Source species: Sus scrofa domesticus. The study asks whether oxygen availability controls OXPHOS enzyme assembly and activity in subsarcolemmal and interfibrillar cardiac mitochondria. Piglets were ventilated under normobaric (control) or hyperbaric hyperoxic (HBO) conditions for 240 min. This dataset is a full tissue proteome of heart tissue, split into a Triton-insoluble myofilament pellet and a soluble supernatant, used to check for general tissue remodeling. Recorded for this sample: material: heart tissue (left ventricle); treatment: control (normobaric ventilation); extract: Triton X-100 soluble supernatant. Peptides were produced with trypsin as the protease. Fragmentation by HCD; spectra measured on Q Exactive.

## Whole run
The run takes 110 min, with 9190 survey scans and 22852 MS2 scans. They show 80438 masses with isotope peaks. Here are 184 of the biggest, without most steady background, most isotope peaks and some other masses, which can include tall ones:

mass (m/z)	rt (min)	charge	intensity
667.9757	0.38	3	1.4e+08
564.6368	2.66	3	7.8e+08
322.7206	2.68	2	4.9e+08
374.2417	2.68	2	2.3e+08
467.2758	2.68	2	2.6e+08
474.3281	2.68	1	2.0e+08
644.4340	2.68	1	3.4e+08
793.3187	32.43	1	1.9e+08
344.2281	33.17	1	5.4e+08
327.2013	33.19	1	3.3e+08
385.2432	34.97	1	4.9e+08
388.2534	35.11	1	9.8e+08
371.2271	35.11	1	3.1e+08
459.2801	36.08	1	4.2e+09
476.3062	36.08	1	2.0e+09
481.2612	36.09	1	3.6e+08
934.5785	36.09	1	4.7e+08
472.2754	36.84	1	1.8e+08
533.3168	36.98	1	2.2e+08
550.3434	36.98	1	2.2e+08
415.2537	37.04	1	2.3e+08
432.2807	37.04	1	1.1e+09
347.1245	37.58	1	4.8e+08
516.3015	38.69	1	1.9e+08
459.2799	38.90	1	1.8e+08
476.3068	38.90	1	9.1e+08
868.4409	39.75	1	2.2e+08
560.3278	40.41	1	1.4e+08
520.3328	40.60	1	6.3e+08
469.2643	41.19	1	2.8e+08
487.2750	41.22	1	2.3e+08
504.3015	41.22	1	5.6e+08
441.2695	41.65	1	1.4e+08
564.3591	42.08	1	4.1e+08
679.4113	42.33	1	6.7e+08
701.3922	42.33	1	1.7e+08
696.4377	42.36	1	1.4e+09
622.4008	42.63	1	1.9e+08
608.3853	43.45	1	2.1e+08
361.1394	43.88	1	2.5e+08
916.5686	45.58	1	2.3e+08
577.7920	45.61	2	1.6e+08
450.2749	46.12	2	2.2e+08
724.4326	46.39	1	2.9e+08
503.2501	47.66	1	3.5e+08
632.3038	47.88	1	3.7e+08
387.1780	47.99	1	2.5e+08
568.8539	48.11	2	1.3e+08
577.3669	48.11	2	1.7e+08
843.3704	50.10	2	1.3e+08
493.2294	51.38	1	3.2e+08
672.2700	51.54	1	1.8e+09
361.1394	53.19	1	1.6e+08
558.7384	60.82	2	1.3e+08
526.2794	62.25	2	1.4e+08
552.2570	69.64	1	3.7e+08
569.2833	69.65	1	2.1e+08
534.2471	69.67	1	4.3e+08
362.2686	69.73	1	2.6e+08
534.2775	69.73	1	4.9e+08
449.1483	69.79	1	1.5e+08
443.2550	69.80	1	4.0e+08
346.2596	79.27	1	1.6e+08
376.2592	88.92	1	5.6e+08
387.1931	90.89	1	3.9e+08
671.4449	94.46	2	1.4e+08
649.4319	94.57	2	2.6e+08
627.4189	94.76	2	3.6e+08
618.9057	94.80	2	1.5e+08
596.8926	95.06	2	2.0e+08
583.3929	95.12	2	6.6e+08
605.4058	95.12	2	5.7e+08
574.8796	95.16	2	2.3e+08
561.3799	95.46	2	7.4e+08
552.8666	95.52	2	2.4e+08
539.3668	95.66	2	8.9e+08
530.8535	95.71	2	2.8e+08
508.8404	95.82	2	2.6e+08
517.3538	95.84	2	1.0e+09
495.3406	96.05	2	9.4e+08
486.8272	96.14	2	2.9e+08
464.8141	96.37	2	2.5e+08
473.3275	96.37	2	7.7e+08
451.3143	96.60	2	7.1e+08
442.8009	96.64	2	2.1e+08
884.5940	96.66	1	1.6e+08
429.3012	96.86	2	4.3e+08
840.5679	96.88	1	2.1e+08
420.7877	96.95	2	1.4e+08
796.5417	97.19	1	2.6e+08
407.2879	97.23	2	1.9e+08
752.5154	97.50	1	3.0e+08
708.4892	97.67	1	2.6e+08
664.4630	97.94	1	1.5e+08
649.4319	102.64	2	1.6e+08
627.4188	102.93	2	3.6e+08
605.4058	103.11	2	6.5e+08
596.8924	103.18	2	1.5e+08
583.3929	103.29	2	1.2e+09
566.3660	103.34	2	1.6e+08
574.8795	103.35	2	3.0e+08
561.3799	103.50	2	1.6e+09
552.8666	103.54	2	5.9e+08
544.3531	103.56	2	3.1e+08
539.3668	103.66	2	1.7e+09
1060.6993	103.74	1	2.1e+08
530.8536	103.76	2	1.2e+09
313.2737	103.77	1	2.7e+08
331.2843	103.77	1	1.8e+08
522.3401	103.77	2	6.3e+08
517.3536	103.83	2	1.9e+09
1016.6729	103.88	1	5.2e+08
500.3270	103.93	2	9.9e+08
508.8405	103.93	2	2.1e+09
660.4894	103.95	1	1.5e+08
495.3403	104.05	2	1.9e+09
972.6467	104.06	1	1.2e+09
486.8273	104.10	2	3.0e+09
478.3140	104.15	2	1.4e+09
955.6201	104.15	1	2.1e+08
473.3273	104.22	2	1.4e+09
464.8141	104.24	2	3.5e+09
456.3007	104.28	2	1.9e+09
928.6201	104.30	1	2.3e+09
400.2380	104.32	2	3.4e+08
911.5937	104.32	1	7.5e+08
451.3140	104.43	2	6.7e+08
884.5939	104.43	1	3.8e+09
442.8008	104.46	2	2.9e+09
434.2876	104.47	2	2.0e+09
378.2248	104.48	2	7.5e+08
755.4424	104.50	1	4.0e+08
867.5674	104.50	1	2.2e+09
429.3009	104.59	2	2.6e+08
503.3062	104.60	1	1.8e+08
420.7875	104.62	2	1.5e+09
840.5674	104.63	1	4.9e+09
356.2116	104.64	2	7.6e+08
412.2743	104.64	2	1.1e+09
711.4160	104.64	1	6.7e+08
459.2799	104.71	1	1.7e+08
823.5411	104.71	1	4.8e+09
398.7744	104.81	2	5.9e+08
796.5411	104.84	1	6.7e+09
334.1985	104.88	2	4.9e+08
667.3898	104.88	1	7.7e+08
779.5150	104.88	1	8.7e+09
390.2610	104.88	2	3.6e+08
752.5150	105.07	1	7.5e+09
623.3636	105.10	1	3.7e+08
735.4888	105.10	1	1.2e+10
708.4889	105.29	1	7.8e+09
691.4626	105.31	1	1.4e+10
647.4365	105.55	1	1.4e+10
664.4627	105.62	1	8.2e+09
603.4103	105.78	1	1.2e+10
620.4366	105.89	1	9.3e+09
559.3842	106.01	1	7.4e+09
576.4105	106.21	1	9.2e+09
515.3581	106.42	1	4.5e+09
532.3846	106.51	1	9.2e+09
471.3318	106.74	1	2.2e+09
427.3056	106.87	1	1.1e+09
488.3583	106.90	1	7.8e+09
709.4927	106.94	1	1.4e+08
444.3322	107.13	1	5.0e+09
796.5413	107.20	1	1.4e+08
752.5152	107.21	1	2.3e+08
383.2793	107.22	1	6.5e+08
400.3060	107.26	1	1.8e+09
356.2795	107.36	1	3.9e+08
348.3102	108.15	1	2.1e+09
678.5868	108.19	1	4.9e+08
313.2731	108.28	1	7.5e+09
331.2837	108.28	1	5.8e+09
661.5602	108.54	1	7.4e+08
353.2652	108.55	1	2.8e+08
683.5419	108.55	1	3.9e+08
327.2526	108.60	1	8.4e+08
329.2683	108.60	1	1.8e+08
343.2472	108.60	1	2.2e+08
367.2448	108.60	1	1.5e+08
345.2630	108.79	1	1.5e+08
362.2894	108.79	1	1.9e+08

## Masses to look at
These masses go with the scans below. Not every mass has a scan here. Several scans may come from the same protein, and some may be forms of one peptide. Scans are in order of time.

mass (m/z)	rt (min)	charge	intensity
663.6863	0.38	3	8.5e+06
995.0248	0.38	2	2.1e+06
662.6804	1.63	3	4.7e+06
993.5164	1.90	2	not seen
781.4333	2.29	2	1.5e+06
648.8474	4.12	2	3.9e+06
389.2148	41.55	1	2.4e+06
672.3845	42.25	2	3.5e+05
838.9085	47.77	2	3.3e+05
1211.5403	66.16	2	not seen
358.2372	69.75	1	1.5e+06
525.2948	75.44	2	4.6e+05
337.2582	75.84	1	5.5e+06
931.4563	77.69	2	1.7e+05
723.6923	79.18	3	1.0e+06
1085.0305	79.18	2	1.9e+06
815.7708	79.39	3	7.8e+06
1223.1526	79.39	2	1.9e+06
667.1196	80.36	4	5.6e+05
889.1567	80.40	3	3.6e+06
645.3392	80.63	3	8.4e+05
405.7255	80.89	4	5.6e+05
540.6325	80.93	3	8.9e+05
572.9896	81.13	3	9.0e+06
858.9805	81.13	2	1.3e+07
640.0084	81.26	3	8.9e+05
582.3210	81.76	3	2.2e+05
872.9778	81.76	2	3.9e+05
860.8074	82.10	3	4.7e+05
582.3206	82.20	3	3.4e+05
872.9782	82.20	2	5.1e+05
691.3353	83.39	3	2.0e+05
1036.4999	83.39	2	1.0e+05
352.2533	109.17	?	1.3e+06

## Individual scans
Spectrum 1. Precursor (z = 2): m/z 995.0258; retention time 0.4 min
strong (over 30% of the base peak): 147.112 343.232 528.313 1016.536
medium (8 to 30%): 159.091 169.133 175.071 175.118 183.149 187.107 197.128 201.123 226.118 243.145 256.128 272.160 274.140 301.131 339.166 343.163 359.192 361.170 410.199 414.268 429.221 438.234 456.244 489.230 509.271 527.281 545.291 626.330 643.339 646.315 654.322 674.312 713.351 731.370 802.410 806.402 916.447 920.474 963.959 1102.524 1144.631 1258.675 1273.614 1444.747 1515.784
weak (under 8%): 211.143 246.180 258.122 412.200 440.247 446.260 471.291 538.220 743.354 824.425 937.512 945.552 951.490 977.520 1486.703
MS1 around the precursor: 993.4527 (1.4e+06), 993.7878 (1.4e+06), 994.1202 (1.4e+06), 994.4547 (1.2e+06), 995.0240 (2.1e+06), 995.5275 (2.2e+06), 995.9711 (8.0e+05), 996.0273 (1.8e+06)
Peak labels: y1 (147.11) | y2 (246.18) | y3 (343.23) | y4 (414.27) | y5 (471.29) | y6 (528.31) | y7 (643.34) | y8 (806.40) | y10 (1016.54) | y11 (1144.63) | y12 (1258.68) | y13 (1444.75) | y14 (1515.78) | b2 (175.07) | b3 (274.14) | b4 (361.17) | b6 (545.29) | b7 (731.37) | b3-H2O (256.13) | b4-H2O (343.16) | b5-H2O (456.24) | b6-H2O (527.28) | int(PV-CO) (169.13) | int(PI-CO) (183.15) | int(SV) (187.11) | int(PV) (197.13) | int(SL) (201.12) | int(PI) (211.14) | int(GAP) (226.12) | int(NK) (243.15) | int(AW) (258.12) | int(SLA) (272.16) | int(WN) (301.13) | int(WNK) (429.22) | int(PIYD) (489.23) | imm W (159.09)
Interpretation: SSVSLAWNKPIYDGGAPVK (99%)
Source protein: Titin (A0A8D0P1X1)

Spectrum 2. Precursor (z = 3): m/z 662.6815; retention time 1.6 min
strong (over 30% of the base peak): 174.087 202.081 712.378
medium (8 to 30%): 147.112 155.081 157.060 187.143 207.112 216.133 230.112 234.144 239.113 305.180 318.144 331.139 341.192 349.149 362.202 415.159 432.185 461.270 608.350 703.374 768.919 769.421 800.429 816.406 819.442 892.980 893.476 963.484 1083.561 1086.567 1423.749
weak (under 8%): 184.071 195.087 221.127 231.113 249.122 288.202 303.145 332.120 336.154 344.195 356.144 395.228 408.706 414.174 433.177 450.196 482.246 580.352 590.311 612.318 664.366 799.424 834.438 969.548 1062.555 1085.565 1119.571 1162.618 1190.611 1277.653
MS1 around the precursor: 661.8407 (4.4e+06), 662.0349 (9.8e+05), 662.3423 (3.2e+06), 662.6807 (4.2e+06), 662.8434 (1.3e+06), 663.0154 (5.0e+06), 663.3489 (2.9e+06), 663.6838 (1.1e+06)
Peak labels: y1 (147.11) | y2 (234.14) | y3 (305.18) | y4 (362.20) | y5 (461.27) | y6 (590.31) | y8 (816.41) | y8++ (408.71) | y11 (1083.56) | y14 (1423.75) | y14++ (712.38) | y15++ (768.92) | y16++ (819.44) | y17++ (892.98) | b2 (202.08) | b3 (349.15) | b4 (450.20) | y2-H2O (216.13) | y4-H2O (344.20) | y14-H2O++ (703.37) | b2-H2O (184.07) | b3-H2O (331.14) | b3-NH3 (332.12) | b4-H2O (432.19) | a2 (174.09) | int(PG) (155.08) | int(FT-CO) (221.13) | int(FT-H2O) (231.11) | int(FT) (249.12) | int(SFT-H2O) (318.14) | int(SFT) (336.15) | int(PSR) (341.19) | int(PEE) (356.14) | int(PSRPGI) (608.35) | y15++ isotope (769.42) | y17++ isotope (893.48)
Interpretation: NSFTIPSRPGIPEEVGASK (99%)
Source protein: Titin (A0A8D0P1X1)

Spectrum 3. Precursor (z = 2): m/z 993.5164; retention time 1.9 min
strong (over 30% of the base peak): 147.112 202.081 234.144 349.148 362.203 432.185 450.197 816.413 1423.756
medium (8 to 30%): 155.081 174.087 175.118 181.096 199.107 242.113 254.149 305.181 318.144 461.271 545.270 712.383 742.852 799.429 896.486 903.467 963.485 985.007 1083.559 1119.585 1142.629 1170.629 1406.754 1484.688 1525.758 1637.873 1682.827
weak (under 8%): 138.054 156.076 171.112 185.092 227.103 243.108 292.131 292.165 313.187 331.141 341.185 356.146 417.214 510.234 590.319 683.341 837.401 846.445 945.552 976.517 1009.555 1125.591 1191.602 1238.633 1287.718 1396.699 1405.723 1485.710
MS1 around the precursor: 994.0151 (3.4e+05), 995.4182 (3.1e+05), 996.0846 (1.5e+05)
Same neutral mass as scan 2, at another charge and at about the same time. Recurring here: scan 2's y3, y4, y5, y6, y8, y11, y14 and y14++.
Peak labels: y1 (147.11) | y2 (234.14) | y3 (305.18) | y4 (362.20) | y5 (461.27) | y6 (590.32) | y8 (816.41) | y11 (1083.56) | y14 (1423.76) | y14++ (712.38) | y16 (1637.87) | b2 (202.08) | b3 (349.15) | b4 (450.20) | b8 (903.47) | b11 (1170.63) | b13 (1396.70) | b14 (1525.76) | y14-H2O (1405.72) | b3-H2O (331.14) | b4-H2O (432.19) | b5-H2O (545.27) | a2 (174.09) | a11 (1142.63) | p-NH3++ (985.01) | int(PG) (155.08) | int(GI) (171.11) | int(PS) (185.09) | int(PE-CO) (199.11) | int(PE) (227.10) | int(PEE) (356.15)
Interpretation: NSFTIPSRPGIPEEVGASK (99%)
Source protein: Titin (A0A8D0P1X1)

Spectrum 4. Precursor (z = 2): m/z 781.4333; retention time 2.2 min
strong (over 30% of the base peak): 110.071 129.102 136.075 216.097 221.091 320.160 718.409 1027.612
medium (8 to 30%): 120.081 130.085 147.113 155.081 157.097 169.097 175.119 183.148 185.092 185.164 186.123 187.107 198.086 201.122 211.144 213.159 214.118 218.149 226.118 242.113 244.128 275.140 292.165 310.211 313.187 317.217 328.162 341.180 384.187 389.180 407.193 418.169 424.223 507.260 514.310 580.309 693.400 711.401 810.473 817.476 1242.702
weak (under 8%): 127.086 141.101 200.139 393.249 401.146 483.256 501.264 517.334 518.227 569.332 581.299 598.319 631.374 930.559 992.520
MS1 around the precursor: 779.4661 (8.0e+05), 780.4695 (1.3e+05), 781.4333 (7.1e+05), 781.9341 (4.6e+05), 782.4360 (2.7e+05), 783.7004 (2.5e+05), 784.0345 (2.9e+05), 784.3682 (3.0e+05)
Peak labels: y1 (147.11) | y2 (218.15) | y3 (317.22) | y5 (517.33) | y6 (631.37) | y7 (718.41) | y8 (817.48) | y9 (930.56) | y10 (1027.61) | y10++ (514.31) | y12 (1242.70) | b2 (221.09) | b3 (320.16) | b4 (407.19) | y1-H2O (129.10) | y1-NH3 (130.09) | y2-H2O (200.14) | y2-NH3 (201.12) | y11-H2O++ (569.33) | b4-H2O (389.18) | b5-NH3 (518.23) | a3 (292.17) | int(GV) (157.10) | int(VS-H2O) (169.10) | int(PL-CO) (183.15) | int(LV-CO) (185.16) | int(VS) (187.11) | int(SQ-H2O) (198.09) | int(PL) (211.14) | int(LV) (213.16) | int(SQ) (216.10) | int(QP) (226.12) | int(GVS) (244.13) | int(PLV) (310.21) | int(PLVSNS) (598.32) | imm Y (136.08)
Interpretation: YGVSQPLVSNSIVAK (99%)
Source protein: Titin (A0A8D0P1X1)

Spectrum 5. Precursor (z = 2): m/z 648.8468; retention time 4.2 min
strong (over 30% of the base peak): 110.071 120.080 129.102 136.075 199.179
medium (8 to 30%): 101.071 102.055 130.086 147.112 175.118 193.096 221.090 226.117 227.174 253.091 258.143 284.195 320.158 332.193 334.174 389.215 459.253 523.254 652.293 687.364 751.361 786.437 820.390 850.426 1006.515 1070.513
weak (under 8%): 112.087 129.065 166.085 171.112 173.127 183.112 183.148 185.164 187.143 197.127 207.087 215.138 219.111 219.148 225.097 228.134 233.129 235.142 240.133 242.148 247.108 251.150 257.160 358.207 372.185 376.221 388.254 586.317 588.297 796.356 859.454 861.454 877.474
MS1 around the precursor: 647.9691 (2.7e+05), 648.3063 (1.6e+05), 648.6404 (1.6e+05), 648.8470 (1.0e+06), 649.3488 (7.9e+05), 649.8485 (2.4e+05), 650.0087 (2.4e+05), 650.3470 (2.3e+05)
Peak labels: y1 (147.11) | y3 (376.22) | y4 (523.25) | y5 (652.29) | y6 (751.36) | y7 (850.43) | y9 (1070.51) | b2 (227.17) | b3 (284.20) | y1-H2O (129.10) | y1-NH3 (130.09) | y3-H2O (358.21) | y4-CH4SO (459.25) | y5-CH4SO (588.30) | y6-CH4SO (687.36) | y9-CH4SO (1006.52) | a2 (199.18) | int(GYV) (320.16) | int(IGY) (334.17) | imm Q (101.07) | imm E (102.06) | imm Y (136.08)
Interpretation: IIGYVVEM[Oxidation]QTK (99%)
Source protein: Titin (A0A8D0P1X1)

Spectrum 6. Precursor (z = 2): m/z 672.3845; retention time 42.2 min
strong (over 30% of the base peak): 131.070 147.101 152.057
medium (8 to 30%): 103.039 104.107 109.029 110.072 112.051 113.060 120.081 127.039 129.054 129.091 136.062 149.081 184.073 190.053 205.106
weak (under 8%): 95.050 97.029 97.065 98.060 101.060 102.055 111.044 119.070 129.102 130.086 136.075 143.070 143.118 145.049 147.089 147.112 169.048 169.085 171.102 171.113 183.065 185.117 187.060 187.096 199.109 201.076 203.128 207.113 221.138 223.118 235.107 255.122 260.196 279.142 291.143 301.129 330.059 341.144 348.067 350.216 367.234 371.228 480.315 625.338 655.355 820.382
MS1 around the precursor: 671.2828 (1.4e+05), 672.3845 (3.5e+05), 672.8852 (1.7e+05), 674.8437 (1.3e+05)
Peak labels: y1 (147.11) | b3 (350.22) | y1-H2O (129.10) | y1-NH3 (130.09) | y3-H2O (371.23) | imm E (102.06) | imm H (110.07) | imm Y (136.08)
Interpretation: IVHYVIETLEK (60%); other (40%)
Source protein: Titin (A0A8D0P1X1), if the peptide is right

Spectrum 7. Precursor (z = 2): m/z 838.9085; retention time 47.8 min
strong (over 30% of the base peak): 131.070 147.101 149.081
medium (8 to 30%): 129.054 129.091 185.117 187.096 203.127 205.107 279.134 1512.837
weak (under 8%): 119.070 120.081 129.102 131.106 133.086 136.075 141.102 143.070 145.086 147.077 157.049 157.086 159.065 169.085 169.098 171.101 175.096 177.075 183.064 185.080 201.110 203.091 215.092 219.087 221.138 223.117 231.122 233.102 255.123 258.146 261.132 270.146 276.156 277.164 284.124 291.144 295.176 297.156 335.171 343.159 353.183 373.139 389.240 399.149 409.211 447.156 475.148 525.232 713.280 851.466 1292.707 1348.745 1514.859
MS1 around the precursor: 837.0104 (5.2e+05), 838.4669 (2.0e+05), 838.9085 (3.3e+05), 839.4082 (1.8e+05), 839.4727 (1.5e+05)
Peak labels: y2 (276.16) | y3 (389.24) | b2 (169.10) | b3 (284.12) | b4 (399.15) | b8 (713.28) | y1-H2O (129.10) | y2-H2O (258.15) | a2 (141.10) | imm Y (136.08)
Interpretation: PADDGGAEIEGYILEK (80%); other (20%)
Source protein: Titin (A0A8D0P1X1), if the peptide is right

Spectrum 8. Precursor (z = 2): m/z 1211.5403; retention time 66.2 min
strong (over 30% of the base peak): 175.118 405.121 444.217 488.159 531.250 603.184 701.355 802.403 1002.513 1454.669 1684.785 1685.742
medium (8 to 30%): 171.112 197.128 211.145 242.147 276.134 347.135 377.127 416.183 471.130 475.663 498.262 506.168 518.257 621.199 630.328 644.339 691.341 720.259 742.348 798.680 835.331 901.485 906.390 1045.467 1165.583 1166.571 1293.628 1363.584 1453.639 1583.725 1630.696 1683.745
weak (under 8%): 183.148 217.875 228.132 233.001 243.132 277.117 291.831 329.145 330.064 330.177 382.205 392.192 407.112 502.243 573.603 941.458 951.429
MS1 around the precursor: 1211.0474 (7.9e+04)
Peak labels: y1 (175.12) | y4 (444.22) | y5 (531.25) | y6 (644.34) | y7 (701.36) | y8 (802.40) | y9 (901.49) | y10 (1002.51) | y11 (1165.58) | y12 (1293.63) | y15 (1683.75) | b3-NH3 (405.12) | b4-NH3 (506.17) | b5-NH3 (621.20) | b6-NH3 (720.26) | int(GL) (171.11)
Interpretation: C[Carbamidomethyl]NFTDVTEC[Carbamidomethyl]QYTVTGLSPGDR isolated at M+2 (80%); C[Carbamidomethyl]N[Deamidated]FTDVTEC[Carbamidomethyl]QYTVTGLSPGDR isolated at M+1 (15%)
The 1 Da shift has two readings: isotope or deamidation.
Source protein: Titin (A0A8D0P1X1)

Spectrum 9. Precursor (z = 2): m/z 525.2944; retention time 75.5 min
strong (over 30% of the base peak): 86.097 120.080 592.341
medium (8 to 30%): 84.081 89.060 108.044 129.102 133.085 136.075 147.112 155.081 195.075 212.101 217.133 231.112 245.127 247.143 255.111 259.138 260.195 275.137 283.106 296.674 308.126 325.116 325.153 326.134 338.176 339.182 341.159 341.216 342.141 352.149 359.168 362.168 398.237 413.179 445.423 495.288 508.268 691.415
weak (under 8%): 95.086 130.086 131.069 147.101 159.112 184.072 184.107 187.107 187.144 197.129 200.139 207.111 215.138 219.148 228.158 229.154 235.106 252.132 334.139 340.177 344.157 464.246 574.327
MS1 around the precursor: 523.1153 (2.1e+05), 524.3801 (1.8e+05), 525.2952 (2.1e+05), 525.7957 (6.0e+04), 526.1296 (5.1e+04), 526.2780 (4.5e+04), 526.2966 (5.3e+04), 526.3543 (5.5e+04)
Peak labels: y1 (147.11) | y3 (341.22) | y4 (398.24) | y5 (495.29) | y6 (592.34) | y6++ (296.67) | y7 (691.42) | b2 (212.10) | b3 (359.17) | y1-H2O (129.10) | y1-NH3 (130.09) | b2-NH3 (195.08) | b3-H2O (341.16) | b3-NH3 (342.14) | a2 (184.11) | int(PPG) (252.13) | imm K-NH3 (84.08) | imm F (120.08)
Interpretation: NPFVPPGPPK (99%)
Source protein: Titin (A0A8D0P1X1)

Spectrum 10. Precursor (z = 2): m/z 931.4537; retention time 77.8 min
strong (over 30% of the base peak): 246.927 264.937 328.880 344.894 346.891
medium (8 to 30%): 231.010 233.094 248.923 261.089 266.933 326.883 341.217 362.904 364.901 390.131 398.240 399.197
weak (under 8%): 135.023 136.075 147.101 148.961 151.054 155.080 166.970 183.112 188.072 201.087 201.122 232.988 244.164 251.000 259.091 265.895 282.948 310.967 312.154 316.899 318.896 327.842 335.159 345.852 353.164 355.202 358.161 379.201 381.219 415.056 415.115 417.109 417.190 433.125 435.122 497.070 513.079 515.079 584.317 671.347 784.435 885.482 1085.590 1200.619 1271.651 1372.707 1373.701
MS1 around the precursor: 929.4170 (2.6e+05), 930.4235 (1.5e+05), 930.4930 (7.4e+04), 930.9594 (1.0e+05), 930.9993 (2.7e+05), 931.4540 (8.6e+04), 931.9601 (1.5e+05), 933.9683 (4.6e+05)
Peak labels: y2 (244.16) | y3 (341.22) | y4 (398.24) | y5 (584.32) | y6 (671.35) | y7 (784.44) | y8 (885.48) | y10 (1085.59) | y11 (1200.62) | y12 (1271.65) | y13 (1372.71) | b2 (261.09) | b3 (390.13) | a2 (233.09) | y13 isotope (1373.70)
Interpretation: MEEVTADSITLSWGPPK isolated at M+1 (90%)
Source protein: Titin (A0A8D0P1X1)

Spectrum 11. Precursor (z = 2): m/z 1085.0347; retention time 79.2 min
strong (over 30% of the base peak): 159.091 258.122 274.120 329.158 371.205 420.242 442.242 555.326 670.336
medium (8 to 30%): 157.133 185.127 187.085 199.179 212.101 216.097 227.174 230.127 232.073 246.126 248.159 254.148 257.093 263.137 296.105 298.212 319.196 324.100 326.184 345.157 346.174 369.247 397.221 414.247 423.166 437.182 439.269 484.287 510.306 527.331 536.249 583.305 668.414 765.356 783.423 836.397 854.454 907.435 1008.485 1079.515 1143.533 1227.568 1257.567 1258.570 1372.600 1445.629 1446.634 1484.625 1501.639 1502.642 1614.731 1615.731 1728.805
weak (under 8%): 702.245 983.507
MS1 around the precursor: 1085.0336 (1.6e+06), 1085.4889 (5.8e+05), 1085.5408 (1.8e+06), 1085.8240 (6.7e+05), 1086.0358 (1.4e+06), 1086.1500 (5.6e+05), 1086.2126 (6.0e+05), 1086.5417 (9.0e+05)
Peak labels: y2 (248.16) | y3 (319.20) | y4 (420.24) | y5 (583.31) | y6 (670.34) | y7 (783.42) | y8 (854.45) | y9 (983.51) | y10 (1143.53) | y11 (1257.57) | y12 (1372.60) | y13 (1501.64) | y14 (1614.73) | b2 (185.13) | b3 (371.21) | b4 (442.24) | b5 (555.33) | b6 (668.41) | y13-NH3 (1484.63) | a2 (157.13) | a4 (414.25) | a5 (527.33) | int(LI-CO) (199.18) | int(LI) (227.17) | int(AW-CO) (230.13) | int(AW) (258.12) | int(ALI) (298.21) | int(AWA) (329.16) | int(WALI) (484.29) | imm W (159.09) | y11 isotope (1258.57) | y13 isotope (1502.64) | y14 isotope (1615.73)
Interpretation: LAWALIEDNC[Carbamidomethyl]EALSYTATK (99%)
Source protein: Titin (A0A8D0P1X1)

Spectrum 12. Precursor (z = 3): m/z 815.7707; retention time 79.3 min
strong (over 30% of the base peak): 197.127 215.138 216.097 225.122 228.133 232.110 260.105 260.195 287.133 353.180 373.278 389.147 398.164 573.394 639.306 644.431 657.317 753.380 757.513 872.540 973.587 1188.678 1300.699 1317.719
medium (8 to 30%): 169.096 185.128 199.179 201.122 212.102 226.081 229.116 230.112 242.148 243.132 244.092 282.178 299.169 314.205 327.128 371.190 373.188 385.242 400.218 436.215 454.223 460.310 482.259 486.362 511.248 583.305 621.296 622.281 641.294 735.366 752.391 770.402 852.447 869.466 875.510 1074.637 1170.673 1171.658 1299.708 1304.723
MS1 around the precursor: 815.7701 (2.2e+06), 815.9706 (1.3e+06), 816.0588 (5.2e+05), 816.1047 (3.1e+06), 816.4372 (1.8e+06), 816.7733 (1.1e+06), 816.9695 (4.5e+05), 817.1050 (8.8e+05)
Peak labels: y2 (260.20) | y3 (373.28) | y4 (486.36) | y5 (573.39) | y6 (644.43) | y7 (757.51) | y8 (872.54) | y9 (973.59) | y10 (1074.64) | y11 (1188.68) | y12 (1317.72) | b2 (243.13) | b3 (371.19) | b6 (657.32) | b7 (770.40) | b8 (869.47) | y6-NH3++ (314.21) | y11-H2O (1170.67) | y11-NH3 (1171.66) | y12-H2O (1299.71) | y12-NH3 (1300.70) | b2-H2O (225.12) | b3-H2O (353.18) | b4-H2O (454.22) | b6-H2O (639.31) | b7-H2O (752.39) | b7-NH3 (753.38) | b8-NH3 (852.45) | a2 (215.14) | int(AL) (185.13) | int(SI) (201.12) | int(QT-H2O) (212.10) | int(TN) (216.10) | int(EN-H2O) (226.08) | int(VE) (229.12) | int(QT) (230.11) | int(VC[Carbamidomethyl]-CO) (232.11) | int(LQ) (242.15) | int(EN) (244.09) | int(VC[Carbamidomethyl]) (260.11) | int(TNA) (287.13) | int(NAL) (299.17) | int(LVC[Carbamidomethyl]) (373.19) | int(LASI) (385.24) | int(C[Carbamidomethyl]VE) (389.15) | int(TNAL) (400.22)
Interpretation: ELQTNALVC[Carbamidomethyl]VENTTDLASILIK (99%)
Source protein: Titin (A0A8D0P1X1)

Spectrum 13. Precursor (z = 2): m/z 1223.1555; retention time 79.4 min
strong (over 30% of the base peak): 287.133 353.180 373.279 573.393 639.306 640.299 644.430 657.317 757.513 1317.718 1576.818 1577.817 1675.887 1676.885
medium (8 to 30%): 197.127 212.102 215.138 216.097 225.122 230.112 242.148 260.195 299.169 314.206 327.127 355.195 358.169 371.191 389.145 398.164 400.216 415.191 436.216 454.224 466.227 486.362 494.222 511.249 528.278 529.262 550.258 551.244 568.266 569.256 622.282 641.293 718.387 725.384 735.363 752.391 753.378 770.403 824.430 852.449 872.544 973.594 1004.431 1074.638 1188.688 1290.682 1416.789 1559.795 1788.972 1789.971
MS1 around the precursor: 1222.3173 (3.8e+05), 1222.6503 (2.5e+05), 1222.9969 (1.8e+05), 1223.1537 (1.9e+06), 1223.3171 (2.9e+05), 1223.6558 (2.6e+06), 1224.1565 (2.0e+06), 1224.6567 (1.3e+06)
The same neutral mass as scan 12, in a different charge state and at about the same time. The peaks in common include that scan's y5, y6, y7, y8, y9, y10, y11 and y12.
Peak labels: y2 (260.20) | y3 (373.28) | y4 (486.36) | y5 (573.39) | y6 (644.43) | y7 (757.51) | y8 (872.54) | y9 (973.59) | y10 (1074.64) | y11 (1188.69) | y12 (1317.72) | y13 (1416.79) | y14 (1576.82) | y15 (1675.89) | y16 (1788.97) | b3 (371.19) | b6 (657.32) | b7 (770.40) | y14-NH3 (1559.80) | b2-H2O (225.12) | b3-H2O (353.18) | b4-H2O (454.22) | b5-H2O (568.27) | b5-NH3 (569.26) | b6-H2O (639.31) | b6-NH3 (640.30) | b7-H2O (752.39) | b7-NH3 (753.38) | b8-NH3 (852.45) | a2 (215.14) | int(QT-H2O) (212.10) | int(TN) (216.10) | int(QT) (230.11) | int(LQ) (242.15) | int(TNA) (287.13) | int(NAL) (299.17) | int(SIL) (314.21) | int(C[Carbamidomethyl]VE) (389.15) | int(TNAL) (400.22) | int(QTNA) (415.19) | y14 isotope (1577.82) | y15 isotope (1676.89) | y16 isotope (1789.97)
Interpretation: ELQTNALVC[Carbamidomethyl]VENTTDLASILIK (99%)
Source protein: Titin (A0A8D0P1X1)

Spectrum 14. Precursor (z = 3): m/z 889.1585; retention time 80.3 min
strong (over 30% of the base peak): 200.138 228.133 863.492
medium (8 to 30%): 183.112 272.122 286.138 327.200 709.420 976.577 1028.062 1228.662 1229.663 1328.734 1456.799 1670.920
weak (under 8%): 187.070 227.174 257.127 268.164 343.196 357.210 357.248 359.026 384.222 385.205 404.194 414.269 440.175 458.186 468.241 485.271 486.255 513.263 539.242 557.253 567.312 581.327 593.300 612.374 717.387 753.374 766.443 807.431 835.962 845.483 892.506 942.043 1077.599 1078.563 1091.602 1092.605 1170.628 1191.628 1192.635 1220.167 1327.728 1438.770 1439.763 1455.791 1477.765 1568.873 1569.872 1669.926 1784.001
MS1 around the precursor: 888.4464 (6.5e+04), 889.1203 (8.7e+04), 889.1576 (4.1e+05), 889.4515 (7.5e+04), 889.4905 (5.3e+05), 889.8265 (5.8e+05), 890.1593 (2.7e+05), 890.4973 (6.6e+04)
Peak labels: y3 (357.25) | y4 (414.27) | y6 (612.37) | y7 (709.42) | y8 (766.44) | y9 (863.49) | y10 (976.58) | y11 (1091.60) | y12 (1228.66) | y13 (1327.73) | y14 (1455.79) | y15 (1568.87) | y16 (1669.93) | b2 (228.13) | b3 (327.20) | b4 (384.22) | b5 (513.26) | y9-H2O (845.48) | y14-NH3 (1438.77) | a2 (200.14) | a5 (485.27) | int(GE) (187.07) | int(IPG) (268.16) | int(VGD) (272.12) | int(VGE) (286.14) | int(TIQ) (343.20) | int(VGEV) (385.21) | y11 isotope (1092.61) | y12 isotope (1229.66) | y13 isotope (1328.73) | y14-NH3 isotope (1439.76) | y14 isotope (1456.80)
Interpretation: NIVGEVGDVITIQVHDIPGPPTGPIK (99%)
Source protein: Titin (A0A8D0P1X1)

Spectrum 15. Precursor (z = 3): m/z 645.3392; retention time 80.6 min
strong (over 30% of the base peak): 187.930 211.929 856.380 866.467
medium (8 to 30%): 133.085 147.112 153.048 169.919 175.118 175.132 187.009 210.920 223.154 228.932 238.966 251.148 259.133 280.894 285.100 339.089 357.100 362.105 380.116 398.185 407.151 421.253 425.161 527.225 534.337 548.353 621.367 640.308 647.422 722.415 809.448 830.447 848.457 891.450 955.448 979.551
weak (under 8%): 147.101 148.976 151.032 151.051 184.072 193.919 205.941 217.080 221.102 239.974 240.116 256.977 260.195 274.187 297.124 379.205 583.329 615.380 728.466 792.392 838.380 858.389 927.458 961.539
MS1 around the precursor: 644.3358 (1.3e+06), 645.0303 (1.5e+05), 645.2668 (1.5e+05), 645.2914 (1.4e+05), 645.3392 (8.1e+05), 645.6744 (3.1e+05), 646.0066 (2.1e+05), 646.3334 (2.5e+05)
Peak labels: y1 (175.12) | y2 (274.19) | y3 (421.25) | y4 (534.34) | y5 (621.37) | y6 (722.42) | y7 (809.45) | y8 (866.47) | y9 (979.55) | b2 (285.10) | b3 (398.19) | b4 (527.23) | b5 (640.31) | b7 (856.38) | b8 (955.45) | y8-H2O (848.46) | y9-H2O (961.54) | b2-CH4SO (221.10) | b8-CH4SO (891.45) | a8 (927.46) | int(TD) (217.08) | int(HI-CO) (223.15) | int(HI) (251.15)
Interpretation: M[Oxidation]HIEITDVLGSTSLFVR (99%)
Source protein: Titin (A0A8D0P1X1)

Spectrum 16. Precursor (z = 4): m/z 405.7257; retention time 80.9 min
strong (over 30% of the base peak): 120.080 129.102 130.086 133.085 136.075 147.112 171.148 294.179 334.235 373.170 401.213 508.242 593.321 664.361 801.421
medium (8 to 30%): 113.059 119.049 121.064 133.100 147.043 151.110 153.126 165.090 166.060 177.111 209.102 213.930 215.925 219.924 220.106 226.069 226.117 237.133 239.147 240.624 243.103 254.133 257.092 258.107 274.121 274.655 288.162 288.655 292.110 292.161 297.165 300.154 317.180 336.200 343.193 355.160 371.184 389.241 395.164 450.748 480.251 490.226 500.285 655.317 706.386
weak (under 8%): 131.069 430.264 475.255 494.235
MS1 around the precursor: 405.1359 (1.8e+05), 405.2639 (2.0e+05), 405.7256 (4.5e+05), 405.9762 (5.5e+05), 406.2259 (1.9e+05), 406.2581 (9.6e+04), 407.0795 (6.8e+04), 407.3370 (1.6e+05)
Peak labels: y1 (147.11) | y2 (294.18) | y5 (593.32) | y5++ (297.17) | y6 (664.36) | y7 (801.42) | y7++ (401.21) | y8++ (450.75) | y9++ (500.29) | b2 (292.16) | b4 (508.24) | b9+++ (343.19) | y1-H2O (129.10) | y1-NH3 (130.09) | y5-H2O++ (288.16) | y5-NH3++ (288.66) | b4-H2O (490.23) | int(HA) (209.10) | int(VH) (237.13) | int(AGE) (258.11) | int(GEL) (300.15) | int(VVH) (336.20) | int(HAGE) (395.16) | imm F (120.08) | imm Y (136.08)
Interpretation: YKDTIVVHAGELFK (99%)
Source protein: Titin (A0A8D0P1X1)

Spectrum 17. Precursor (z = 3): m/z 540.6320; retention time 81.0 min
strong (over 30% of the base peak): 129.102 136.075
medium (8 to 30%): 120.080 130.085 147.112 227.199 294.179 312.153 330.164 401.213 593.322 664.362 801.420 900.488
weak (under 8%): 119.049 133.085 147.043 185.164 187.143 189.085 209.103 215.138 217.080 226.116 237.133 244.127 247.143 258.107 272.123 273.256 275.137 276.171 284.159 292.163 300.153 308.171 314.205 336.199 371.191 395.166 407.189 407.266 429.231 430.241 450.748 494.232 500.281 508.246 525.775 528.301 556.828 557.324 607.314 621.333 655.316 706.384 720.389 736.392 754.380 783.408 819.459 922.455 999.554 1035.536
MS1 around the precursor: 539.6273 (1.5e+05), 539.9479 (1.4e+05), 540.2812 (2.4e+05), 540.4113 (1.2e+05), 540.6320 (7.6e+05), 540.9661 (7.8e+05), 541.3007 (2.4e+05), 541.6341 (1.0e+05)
Same neutral mass as scan 16, at another charge and at about the same time. The peaks in common include scan 16's y1, y2, y5, y6, y7, y7++, y8++ and y9++.
Peak labels: y1 (147.11) | y2 (294.18) | y3 (407.27) | y5 (593.32) | y6 (664.36) | y7 (801.42) | y7++ (401.21) | y8 (900.49) | y8++ (450.75) | y9 (999.55) | y9++ (500.28) | y10++ (556.83) | b2 (292.16) | b3 (407.19) | b6 (720.39) | b7 (819.46) | b11++ (607.31) | y1-H2O (129.10) | y1-NH3 (130.09) | y2-H2O (276.17) | y7-H2O (783.41) | b2-NH3 (275.14) | int(TI-CO) (187.14) | int(DT-CO) (189.09) | int(HA) (209.10) | int(TI) (215.14) | int(DT) (217.08) | int(VH) (237.13) | int(KD) (244.13) | int(AGE) (258.11) | int(GEL) (300.15) | int(VHA) (308.17) | int(DTI-H2O) (312.15) | int(TIV) (314.21) | int(DTI) (330.16) | int(VVH) (336.20) | int(AGEL) (371.19) | int(HAGE) (395.17) | int(DTIV) (429.23) | imm F (120.08) | imm Y (136.08)
Interpretation: YKDTIVVHAGELFK (99%)
Source protein: Titin (A0A8D0P1X1)

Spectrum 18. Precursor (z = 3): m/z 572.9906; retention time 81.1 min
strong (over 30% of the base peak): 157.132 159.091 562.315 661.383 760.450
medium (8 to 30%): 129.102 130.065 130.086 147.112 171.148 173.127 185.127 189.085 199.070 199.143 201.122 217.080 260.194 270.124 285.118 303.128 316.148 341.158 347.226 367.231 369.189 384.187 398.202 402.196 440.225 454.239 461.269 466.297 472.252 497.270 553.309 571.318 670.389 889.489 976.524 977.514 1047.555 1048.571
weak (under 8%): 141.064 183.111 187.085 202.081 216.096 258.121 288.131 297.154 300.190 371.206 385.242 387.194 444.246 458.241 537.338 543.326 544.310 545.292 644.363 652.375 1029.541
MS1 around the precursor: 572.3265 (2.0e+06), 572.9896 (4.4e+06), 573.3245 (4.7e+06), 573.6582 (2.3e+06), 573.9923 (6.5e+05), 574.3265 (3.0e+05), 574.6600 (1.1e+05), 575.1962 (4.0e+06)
Peak labels: y1 (147.11) | y2 (260.19) | y3 (347.23) | y4 (461.27) | y5 (562.32) | y6 (661.38) | y7 (760.45) | y8 (889.49) | y9 (976.52) | y10 (1047.56) | b2 (185.13) | b3 (371.21) | b4 (472.25) | b5 (571.32) | b6 (670.39) | y1-H2O (129.10) | y1-NH3 (130.09) | y4-NH3 (444.25) | y5-H2O (544.31) | y5-NH3 (545.29) | y6-NH3 (644.36) | y10-H2O (1029.54) | b4-H2O (454.24) | b5-H2O (553.31) | b6-H2O (652.38) | a2 (157.13) | a5 (543.33) | int(VV-CO) (171.15) | int(TV-CO) (173.13) | int(TV-H2O) (183.11) | int(SE-CO) (189.09) | int(SE-H2O) (199.07) | int(VV) (199.14) | int(TV) (201.12) | int(NS) (202.08) | int(TN) (216.10) | int(SE) (217.08) | int(AW) (258.12) | int(WT-H2O) (270.12) | int(TNS-H2O) (285.12) | int(WT) (288.13) | int(TVV) (300.19) | int(TNS) (303.13) | int(SEV) (316.15) | int(VTNS) (402.20) | imm W (159.09)
Interpretation: LAWTVVASEVVTNSLK (99%)
Source protein: Titin (A0A8D0P1X1)

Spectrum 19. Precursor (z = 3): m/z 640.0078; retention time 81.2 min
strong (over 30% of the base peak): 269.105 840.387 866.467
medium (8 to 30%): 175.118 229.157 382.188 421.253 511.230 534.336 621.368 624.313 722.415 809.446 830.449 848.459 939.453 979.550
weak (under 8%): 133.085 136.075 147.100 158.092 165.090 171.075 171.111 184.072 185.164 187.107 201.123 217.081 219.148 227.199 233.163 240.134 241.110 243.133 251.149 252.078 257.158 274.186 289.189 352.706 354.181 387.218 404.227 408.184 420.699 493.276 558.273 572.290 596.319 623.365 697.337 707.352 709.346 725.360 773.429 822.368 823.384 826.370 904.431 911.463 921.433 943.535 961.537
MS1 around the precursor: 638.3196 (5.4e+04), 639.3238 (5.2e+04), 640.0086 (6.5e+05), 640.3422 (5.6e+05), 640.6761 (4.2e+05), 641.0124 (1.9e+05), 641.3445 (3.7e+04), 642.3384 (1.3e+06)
Against scan 15, this peptide measures about 15.99 Da lighter. Shared peaks include that scan's y2, y3, y4, y5, y6, y7, y8 and y9. Moved by the same mass: scan 15's b2 to 269.11, b3 to 382.19, b4 to 511.23, b5 to 624.31, b7 to 840.39.
Peak labels: y1 (175.12) | y2 (274.19) | y3 (421.25) | y4 (534.34) | y5 (621.37) | y6 (722.42) | y7 (809.45) | y8 (866.47) | y9 (979.55) | b2 (269.11) | b3 (382.19) | b4 (511.23) | b5 (624.31) | b6 (725.36) | b7 (840.39) | b7++ (420.70) | b8 (939.45) | y1-NH3 (158.09) | y2-NH3 (257.16) | y3-NH3 (404.23) | y6-H2O++ (352.71) | y8-H2O (848.46) | y9-H2O (961.54) | b6-H2O (707.35) | b6-H2O++ (354.18) | b7-H2O (822.37) | a2 (241.11) | a5 (596.32) | a8 (911.46) | int(LG) (171.11) | int(SL) (201.12) | int(TD) (217.08) | int(IE) (243.13) | int(HI) (251.15) | int(HIEI) (493.28)
Interpretation: MHIEITDVLGSTSLFVR (99%)
Source protein: Titin (A0A8D0P1X1)

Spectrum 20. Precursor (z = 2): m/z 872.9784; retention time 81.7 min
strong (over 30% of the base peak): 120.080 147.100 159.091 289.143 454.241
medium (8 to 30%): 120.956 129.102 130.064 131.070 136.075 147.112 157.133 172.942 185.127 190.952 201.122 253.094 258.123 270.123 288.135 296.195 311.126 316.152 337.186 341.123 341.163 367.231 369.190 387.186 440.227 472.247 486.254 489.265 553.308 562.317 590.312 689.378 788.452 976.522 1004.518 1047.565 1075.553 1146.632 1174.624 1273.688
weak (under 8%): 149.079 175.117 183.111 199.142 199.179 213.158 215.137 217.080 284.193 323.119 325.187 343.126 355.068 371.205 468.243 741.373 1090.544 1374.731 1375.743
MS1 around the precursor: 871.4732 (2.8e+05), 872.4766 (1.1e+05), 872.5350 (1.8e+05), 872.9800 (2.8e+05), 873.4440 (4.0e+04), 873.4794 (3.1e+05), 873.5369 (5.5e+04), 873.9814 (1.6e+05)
Relative to scan 18, this peptide measures about 27.99 Da heavier. Recurring here: scan 18's b2, b3, b4 and y1. Shifted by that mass: that scan's y4 to 489.27, y5 to 590.31, y6 to 689.38, y7 to 788.45, y9 to 1004.52.
Peak labels: y1 (147.11) | y4 (489.27) | y5 (590.31) | y6 (689.38) | y7 (788.45) | y9 (1004.52) | y10 (1075.55) | y11 (1174.62) | y12 (1273.69) | y13 (1374.73) | b2 (185.13) | b3 (371.21) | b4 (472.25) | y1-H2O (129.10) | b4-H2O (454.24) | b5-H2O (553.31) | a2 (157.13) | int(VASE) (387.19) | imm W (159.09) | y13 isotope (1375.74)
Interpretation: LAWTVVASEVVTNS[Formyl]LK (85%); other (15%)
Source protein: Titin (A0A8D0P1X1)

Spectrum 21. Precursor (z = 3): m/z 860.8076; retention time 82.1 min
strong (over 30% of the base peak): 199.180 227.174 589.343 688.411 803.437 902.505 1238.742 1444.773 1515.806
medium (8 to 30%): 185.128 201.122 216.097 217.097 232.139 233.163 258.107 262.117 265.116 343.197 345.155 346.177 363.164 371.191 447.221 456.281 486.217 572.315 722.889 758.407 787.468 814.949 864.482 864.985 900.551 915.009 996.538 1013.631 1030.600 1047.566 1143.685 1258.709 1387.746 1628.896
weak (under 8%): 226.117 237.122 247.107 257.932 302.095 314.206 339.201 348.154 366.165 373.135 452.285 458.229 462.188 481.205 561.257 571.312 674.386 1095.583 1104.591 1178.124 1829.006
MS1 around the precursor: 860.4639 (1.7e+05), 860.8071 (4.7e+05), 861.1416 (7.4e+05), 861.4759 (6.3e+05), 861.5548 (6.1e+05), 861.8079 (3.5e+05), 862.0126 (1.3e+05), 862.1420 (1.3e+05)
Peak labels: y2 (232.14) | y6 (688.41) | y7 (803.44) | y8 (902.51) | y9 (1030.60) | y10 (1143.69) | y11 (1258.71) | y12 (1387.75) | y13 (1444.77) | y13++ (722.89) | y14 (1515.81) | y14++ (758.41) | y15 (1628.90) | y15++ (814.95) | y16++ (864.48) | y17 (1829.01) | y17++ (915.01) | b2 (227.17) | b18++ (996.54) | a2 (199.18) | int(LA) (185.13) | int(TV) (201.12) | int(NT) (216.10) | int(TY-CO) (237.12) | int(TY-H2O) (247.11) | int(AGE) (258.11) | int(FN) (262.12) | int(TY) (265.12) | int(GED) (302.10) | int(TVL) (314.21) | int(KVD) (343.20) | int(FNT-H2O) (345.16) | int(TYT-H2O) (348.15) | int(FNT) (363.16) | int(TYT) (366.17) | int(LAGE) (371.19) | int(AGED) (373.14) | int(DLKV) (456.28) | y16++ isotope (864.99)
Interpretation: LLFNTYTVLAGEDLKVDVPFIGR (99%)
Source protein: Titin (A0A8D0P1X1)

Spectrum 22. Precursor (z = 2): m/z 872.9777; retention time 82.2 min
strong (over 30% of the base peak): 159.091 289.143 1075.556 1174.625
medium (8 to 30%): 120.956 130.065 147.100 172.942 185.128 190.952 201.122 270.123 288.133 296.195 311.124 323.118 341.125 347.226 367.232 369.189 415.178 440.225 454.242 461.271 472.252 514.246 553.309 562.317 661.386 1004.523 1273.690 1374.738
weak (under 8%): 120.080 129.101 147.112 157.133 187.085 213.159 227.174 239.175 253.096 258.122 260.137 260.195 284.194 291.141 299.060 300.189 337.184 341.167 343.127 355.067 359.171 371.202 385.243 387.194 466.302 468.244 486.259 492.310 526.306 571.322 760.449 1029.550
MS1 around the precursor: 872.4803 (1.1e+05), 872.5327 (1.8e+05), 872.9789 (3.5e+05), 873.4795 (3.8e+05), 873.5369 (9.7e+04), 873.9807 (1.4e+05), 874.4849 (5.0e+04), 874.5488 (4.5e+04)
Same precursor as scan 20. A modification may sit on another residue here, which would move the fragments between the two sites. The peaks in common include scan 20's b3, b4, y1, y9, y10, y11, y12 and y13.
Peak labels: y1 (147.11) | y2 (260.20) | y3 (347.23) | y4 (461.27) | y5 (562.32) | y6 (661.39) | y7 (760.45) | y9 (1004.52) | y10 (1075.56) | y11 (1174.63) | y12 (1273.69) | y13 (1374.74) | b2 (185.13) | b3 (371.20) | b4 (472.25) | b5 (571.32) | y1-H2O (129.10) | b4-H2O (454.24) | b5-H2O (553.31) | a2 (157.13) | int(TV) (201.12) | int(AW) (258.12) | int(WT-CO) (260.14) | int(WT-H2O) (270.12) | int(WT) (288.13) | int(TVV) (300.19) | int(AWT) (359.17) | int(VAS[Formyl]E) (415.18) | imm W (159.09)
Interpretation: LAWTVVAS[Formyl]EVVTNSLK (90%)
Source protein: Titin (A0A8D0P1X1)

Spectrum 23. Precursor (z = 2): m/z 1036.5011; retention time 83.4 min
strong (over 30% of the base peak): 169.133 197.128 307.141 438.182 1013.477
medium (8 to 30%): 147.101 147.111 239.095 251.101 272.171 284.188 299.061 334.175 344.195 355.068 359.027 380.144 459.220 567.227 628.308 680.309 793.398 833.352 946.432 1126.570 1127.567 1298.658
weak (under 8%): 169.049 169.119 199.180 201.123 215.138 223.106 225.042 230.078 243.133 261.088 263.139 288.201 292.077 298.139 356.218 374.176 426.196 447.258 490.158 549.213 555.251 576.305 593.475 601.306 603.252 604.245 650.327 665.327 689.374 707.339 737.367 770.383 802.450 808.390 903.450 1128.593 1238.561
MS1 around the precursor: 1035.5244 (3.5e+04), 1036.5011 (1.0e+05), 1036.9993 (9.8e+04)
Peak labels: y1 (147.11) | y2 (307.14) | y3 (438.18) | y4 (567.23) | y5 (680.31) | y6 (793.40) | y8 (1013.48) | y9 (1126.57) | b2 (197.13) | b3 (344.20) | b4 (459.22) | b8 (833.35) | b9 (946.43) | y4-H2O (549.21) | b6-H2O (555.25) | a2 (169.13) | int(EI-CO) (215.14) | int(DGG) (230.08) | int(EI) (243.13) | int(ME) (261.09) | int(MC[Carbamidomethyl]) (292.08) | int(IGY) (334.18) | int(EII) (356.22) | int(MEI) (374.18) | int(IIGY) (447.26) | y9 isotope (1127.57)
Interpretation: PVFDGGMEIIGYIIEMC[Carbamidomethyl]K (99%)
Source protein: Titin (A0A8D0P1X1)

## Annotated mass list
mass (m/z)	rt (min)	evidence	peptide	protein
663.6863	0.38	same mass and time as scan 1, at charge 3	SSVSLAWNKPIYDGGAPVK	Titin (A0A8D0P1X1)
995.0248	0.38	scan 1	SSVSLAWNKPIYDGGAPVK	Titin (A0A8D0P1X1)
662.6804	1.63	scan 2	NSFTIPSRPGIPEEVGASK	Titin (A0A8D0P1X1)
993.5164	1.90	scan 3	NSFTIPSRPGIPEEVGASK	Titin (A0A8D0P1X1)
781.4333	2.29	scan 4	YGVSQPLVSNSIVAK	Titin (A0A8D0P1X1)
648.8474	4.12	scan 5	IIGYVVEM[Oxidation]QTK	Titin (A0A8D0P1X1)
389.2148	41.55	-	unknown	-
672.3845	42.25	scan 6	IVHYVIETLEK (uncertain)	Titin (A0A8D0P1X1), if the peptide is right
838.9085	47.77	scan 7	PADDGGAEIEGYILEK (uncertain)	Titin (A0A8D0P1X1), if the peptide is right
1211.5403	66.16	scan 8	C[Carbamidomethyl]NFTDVTEC[Carbamidomethyl]QYTVTGLSPGDR isolated at M+2 (uncertain)	Titin (A0A8D0P1X1)
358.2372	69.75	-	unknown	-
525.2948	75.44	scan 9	NPFVPPGPPK	Titin (A0A8D0P1X1)
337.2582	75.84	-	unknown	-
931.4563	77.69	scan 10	MEEVTADSITLSWGPPK isolated at M+1	Titin (A0A8D0P1X1)
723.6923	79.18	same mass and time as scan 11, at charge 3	LAWALIEDNC[Carbamidomethyl]EALSYTATK	Titin (A0A8D0P1X1)
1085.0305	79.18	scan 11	LAWALIEDNC[Carbamidomethyl]EALSYTATK	Titin (A0A8D0P1X1)
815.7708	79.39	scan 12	ELQTNALVC[Carbamidomethyl]VENTTDLASILIK	Titin (A0A8D0P1X1)
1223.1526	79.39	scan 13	ELQTNALVC[Carbamidomethyl]VENTTDLASILIK	Titin (A0A8D0P1X1)
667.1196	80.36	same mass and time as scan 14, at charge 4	NIVGEVGDVITIQVHDIPGPPTGPIK	Titin (A0A8D0P1X1)
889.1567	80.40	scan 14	NIVGEVGDVITIQVHDIPGPPTGPIK	Titin (A0A8D0P1X1)
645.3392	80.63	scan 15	M[Oxidation]HIEITDVLGSTSLFVR	Titin (A0A8D0P1X1)
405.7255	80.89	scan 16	YKDTIVVHAGELFK	Titin (A0A8D0P1X1)
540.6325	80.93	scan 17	YKDTIVVHAGELFK	Titin (A0A8D0P1X1)
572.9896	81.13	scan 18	LAWTVVASEVVTNSLK	Titin (A0A8D0P1X1)
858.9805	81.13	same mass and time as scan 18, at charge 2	LAWTVVASEVVTNSLK	Titin (A0A8D0P1X1)
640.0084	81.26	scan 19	MHIEITDVLGSTSLFVR	Titin (A0A8D0P1X1)
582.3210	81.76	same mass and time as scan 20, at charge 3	LAWTVVASEVVTNS[Formyl]LK	Titin (A0A8D0P1X1)
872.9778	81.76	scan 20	LAWTVVASEVVTNS[Formyl]LK	Titin (A0A8D0P1X1)
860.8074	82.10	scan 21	LLFNTYTVLAGEDLKVDVPFIGR	Titin (A0A8D0P1X1)
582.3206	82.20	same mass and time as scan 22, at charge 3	LAWTVVAS[Formyl]EVVTNSLK	Titin (A0A8D0P1X1)
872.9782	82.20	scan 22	LAWTVVAS[Formyl]EVVTNSLK	Titin (A0A8D0P1X1)
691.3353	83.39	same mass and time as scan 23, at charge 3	PVFDGGMEIIGYIIEMC[Carbamidomethyl]K	Titin (A0A8D0P1X1)
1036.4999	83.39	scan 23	PVFDGGMEIIGYIIEMC[Carbamidomethyl]K	Titin (A0A8D0P1X1)
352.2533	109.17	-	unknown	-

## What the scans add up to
- Scans 1, 2, 3, 4, 5, 8, 9, 10, 11, 12, 13, 14, 15, 16, 17, 18, 19, 20, 21, 22 and 23: 15 peptides of Titin (A0A8D0P1X1). These scans cover residues 14750-14775, 15760-15782, 15858-15874, 16157-16170, 17372-17387, 17422-17431, 18625-18643, 18935-18945, 20520-20541, 21345-21359, 21511-21531, 21611-21627, 21705-21723, 21885-21902 and 22843-22861 of its 27034 residues. Scans 6 and 7 may belong here too.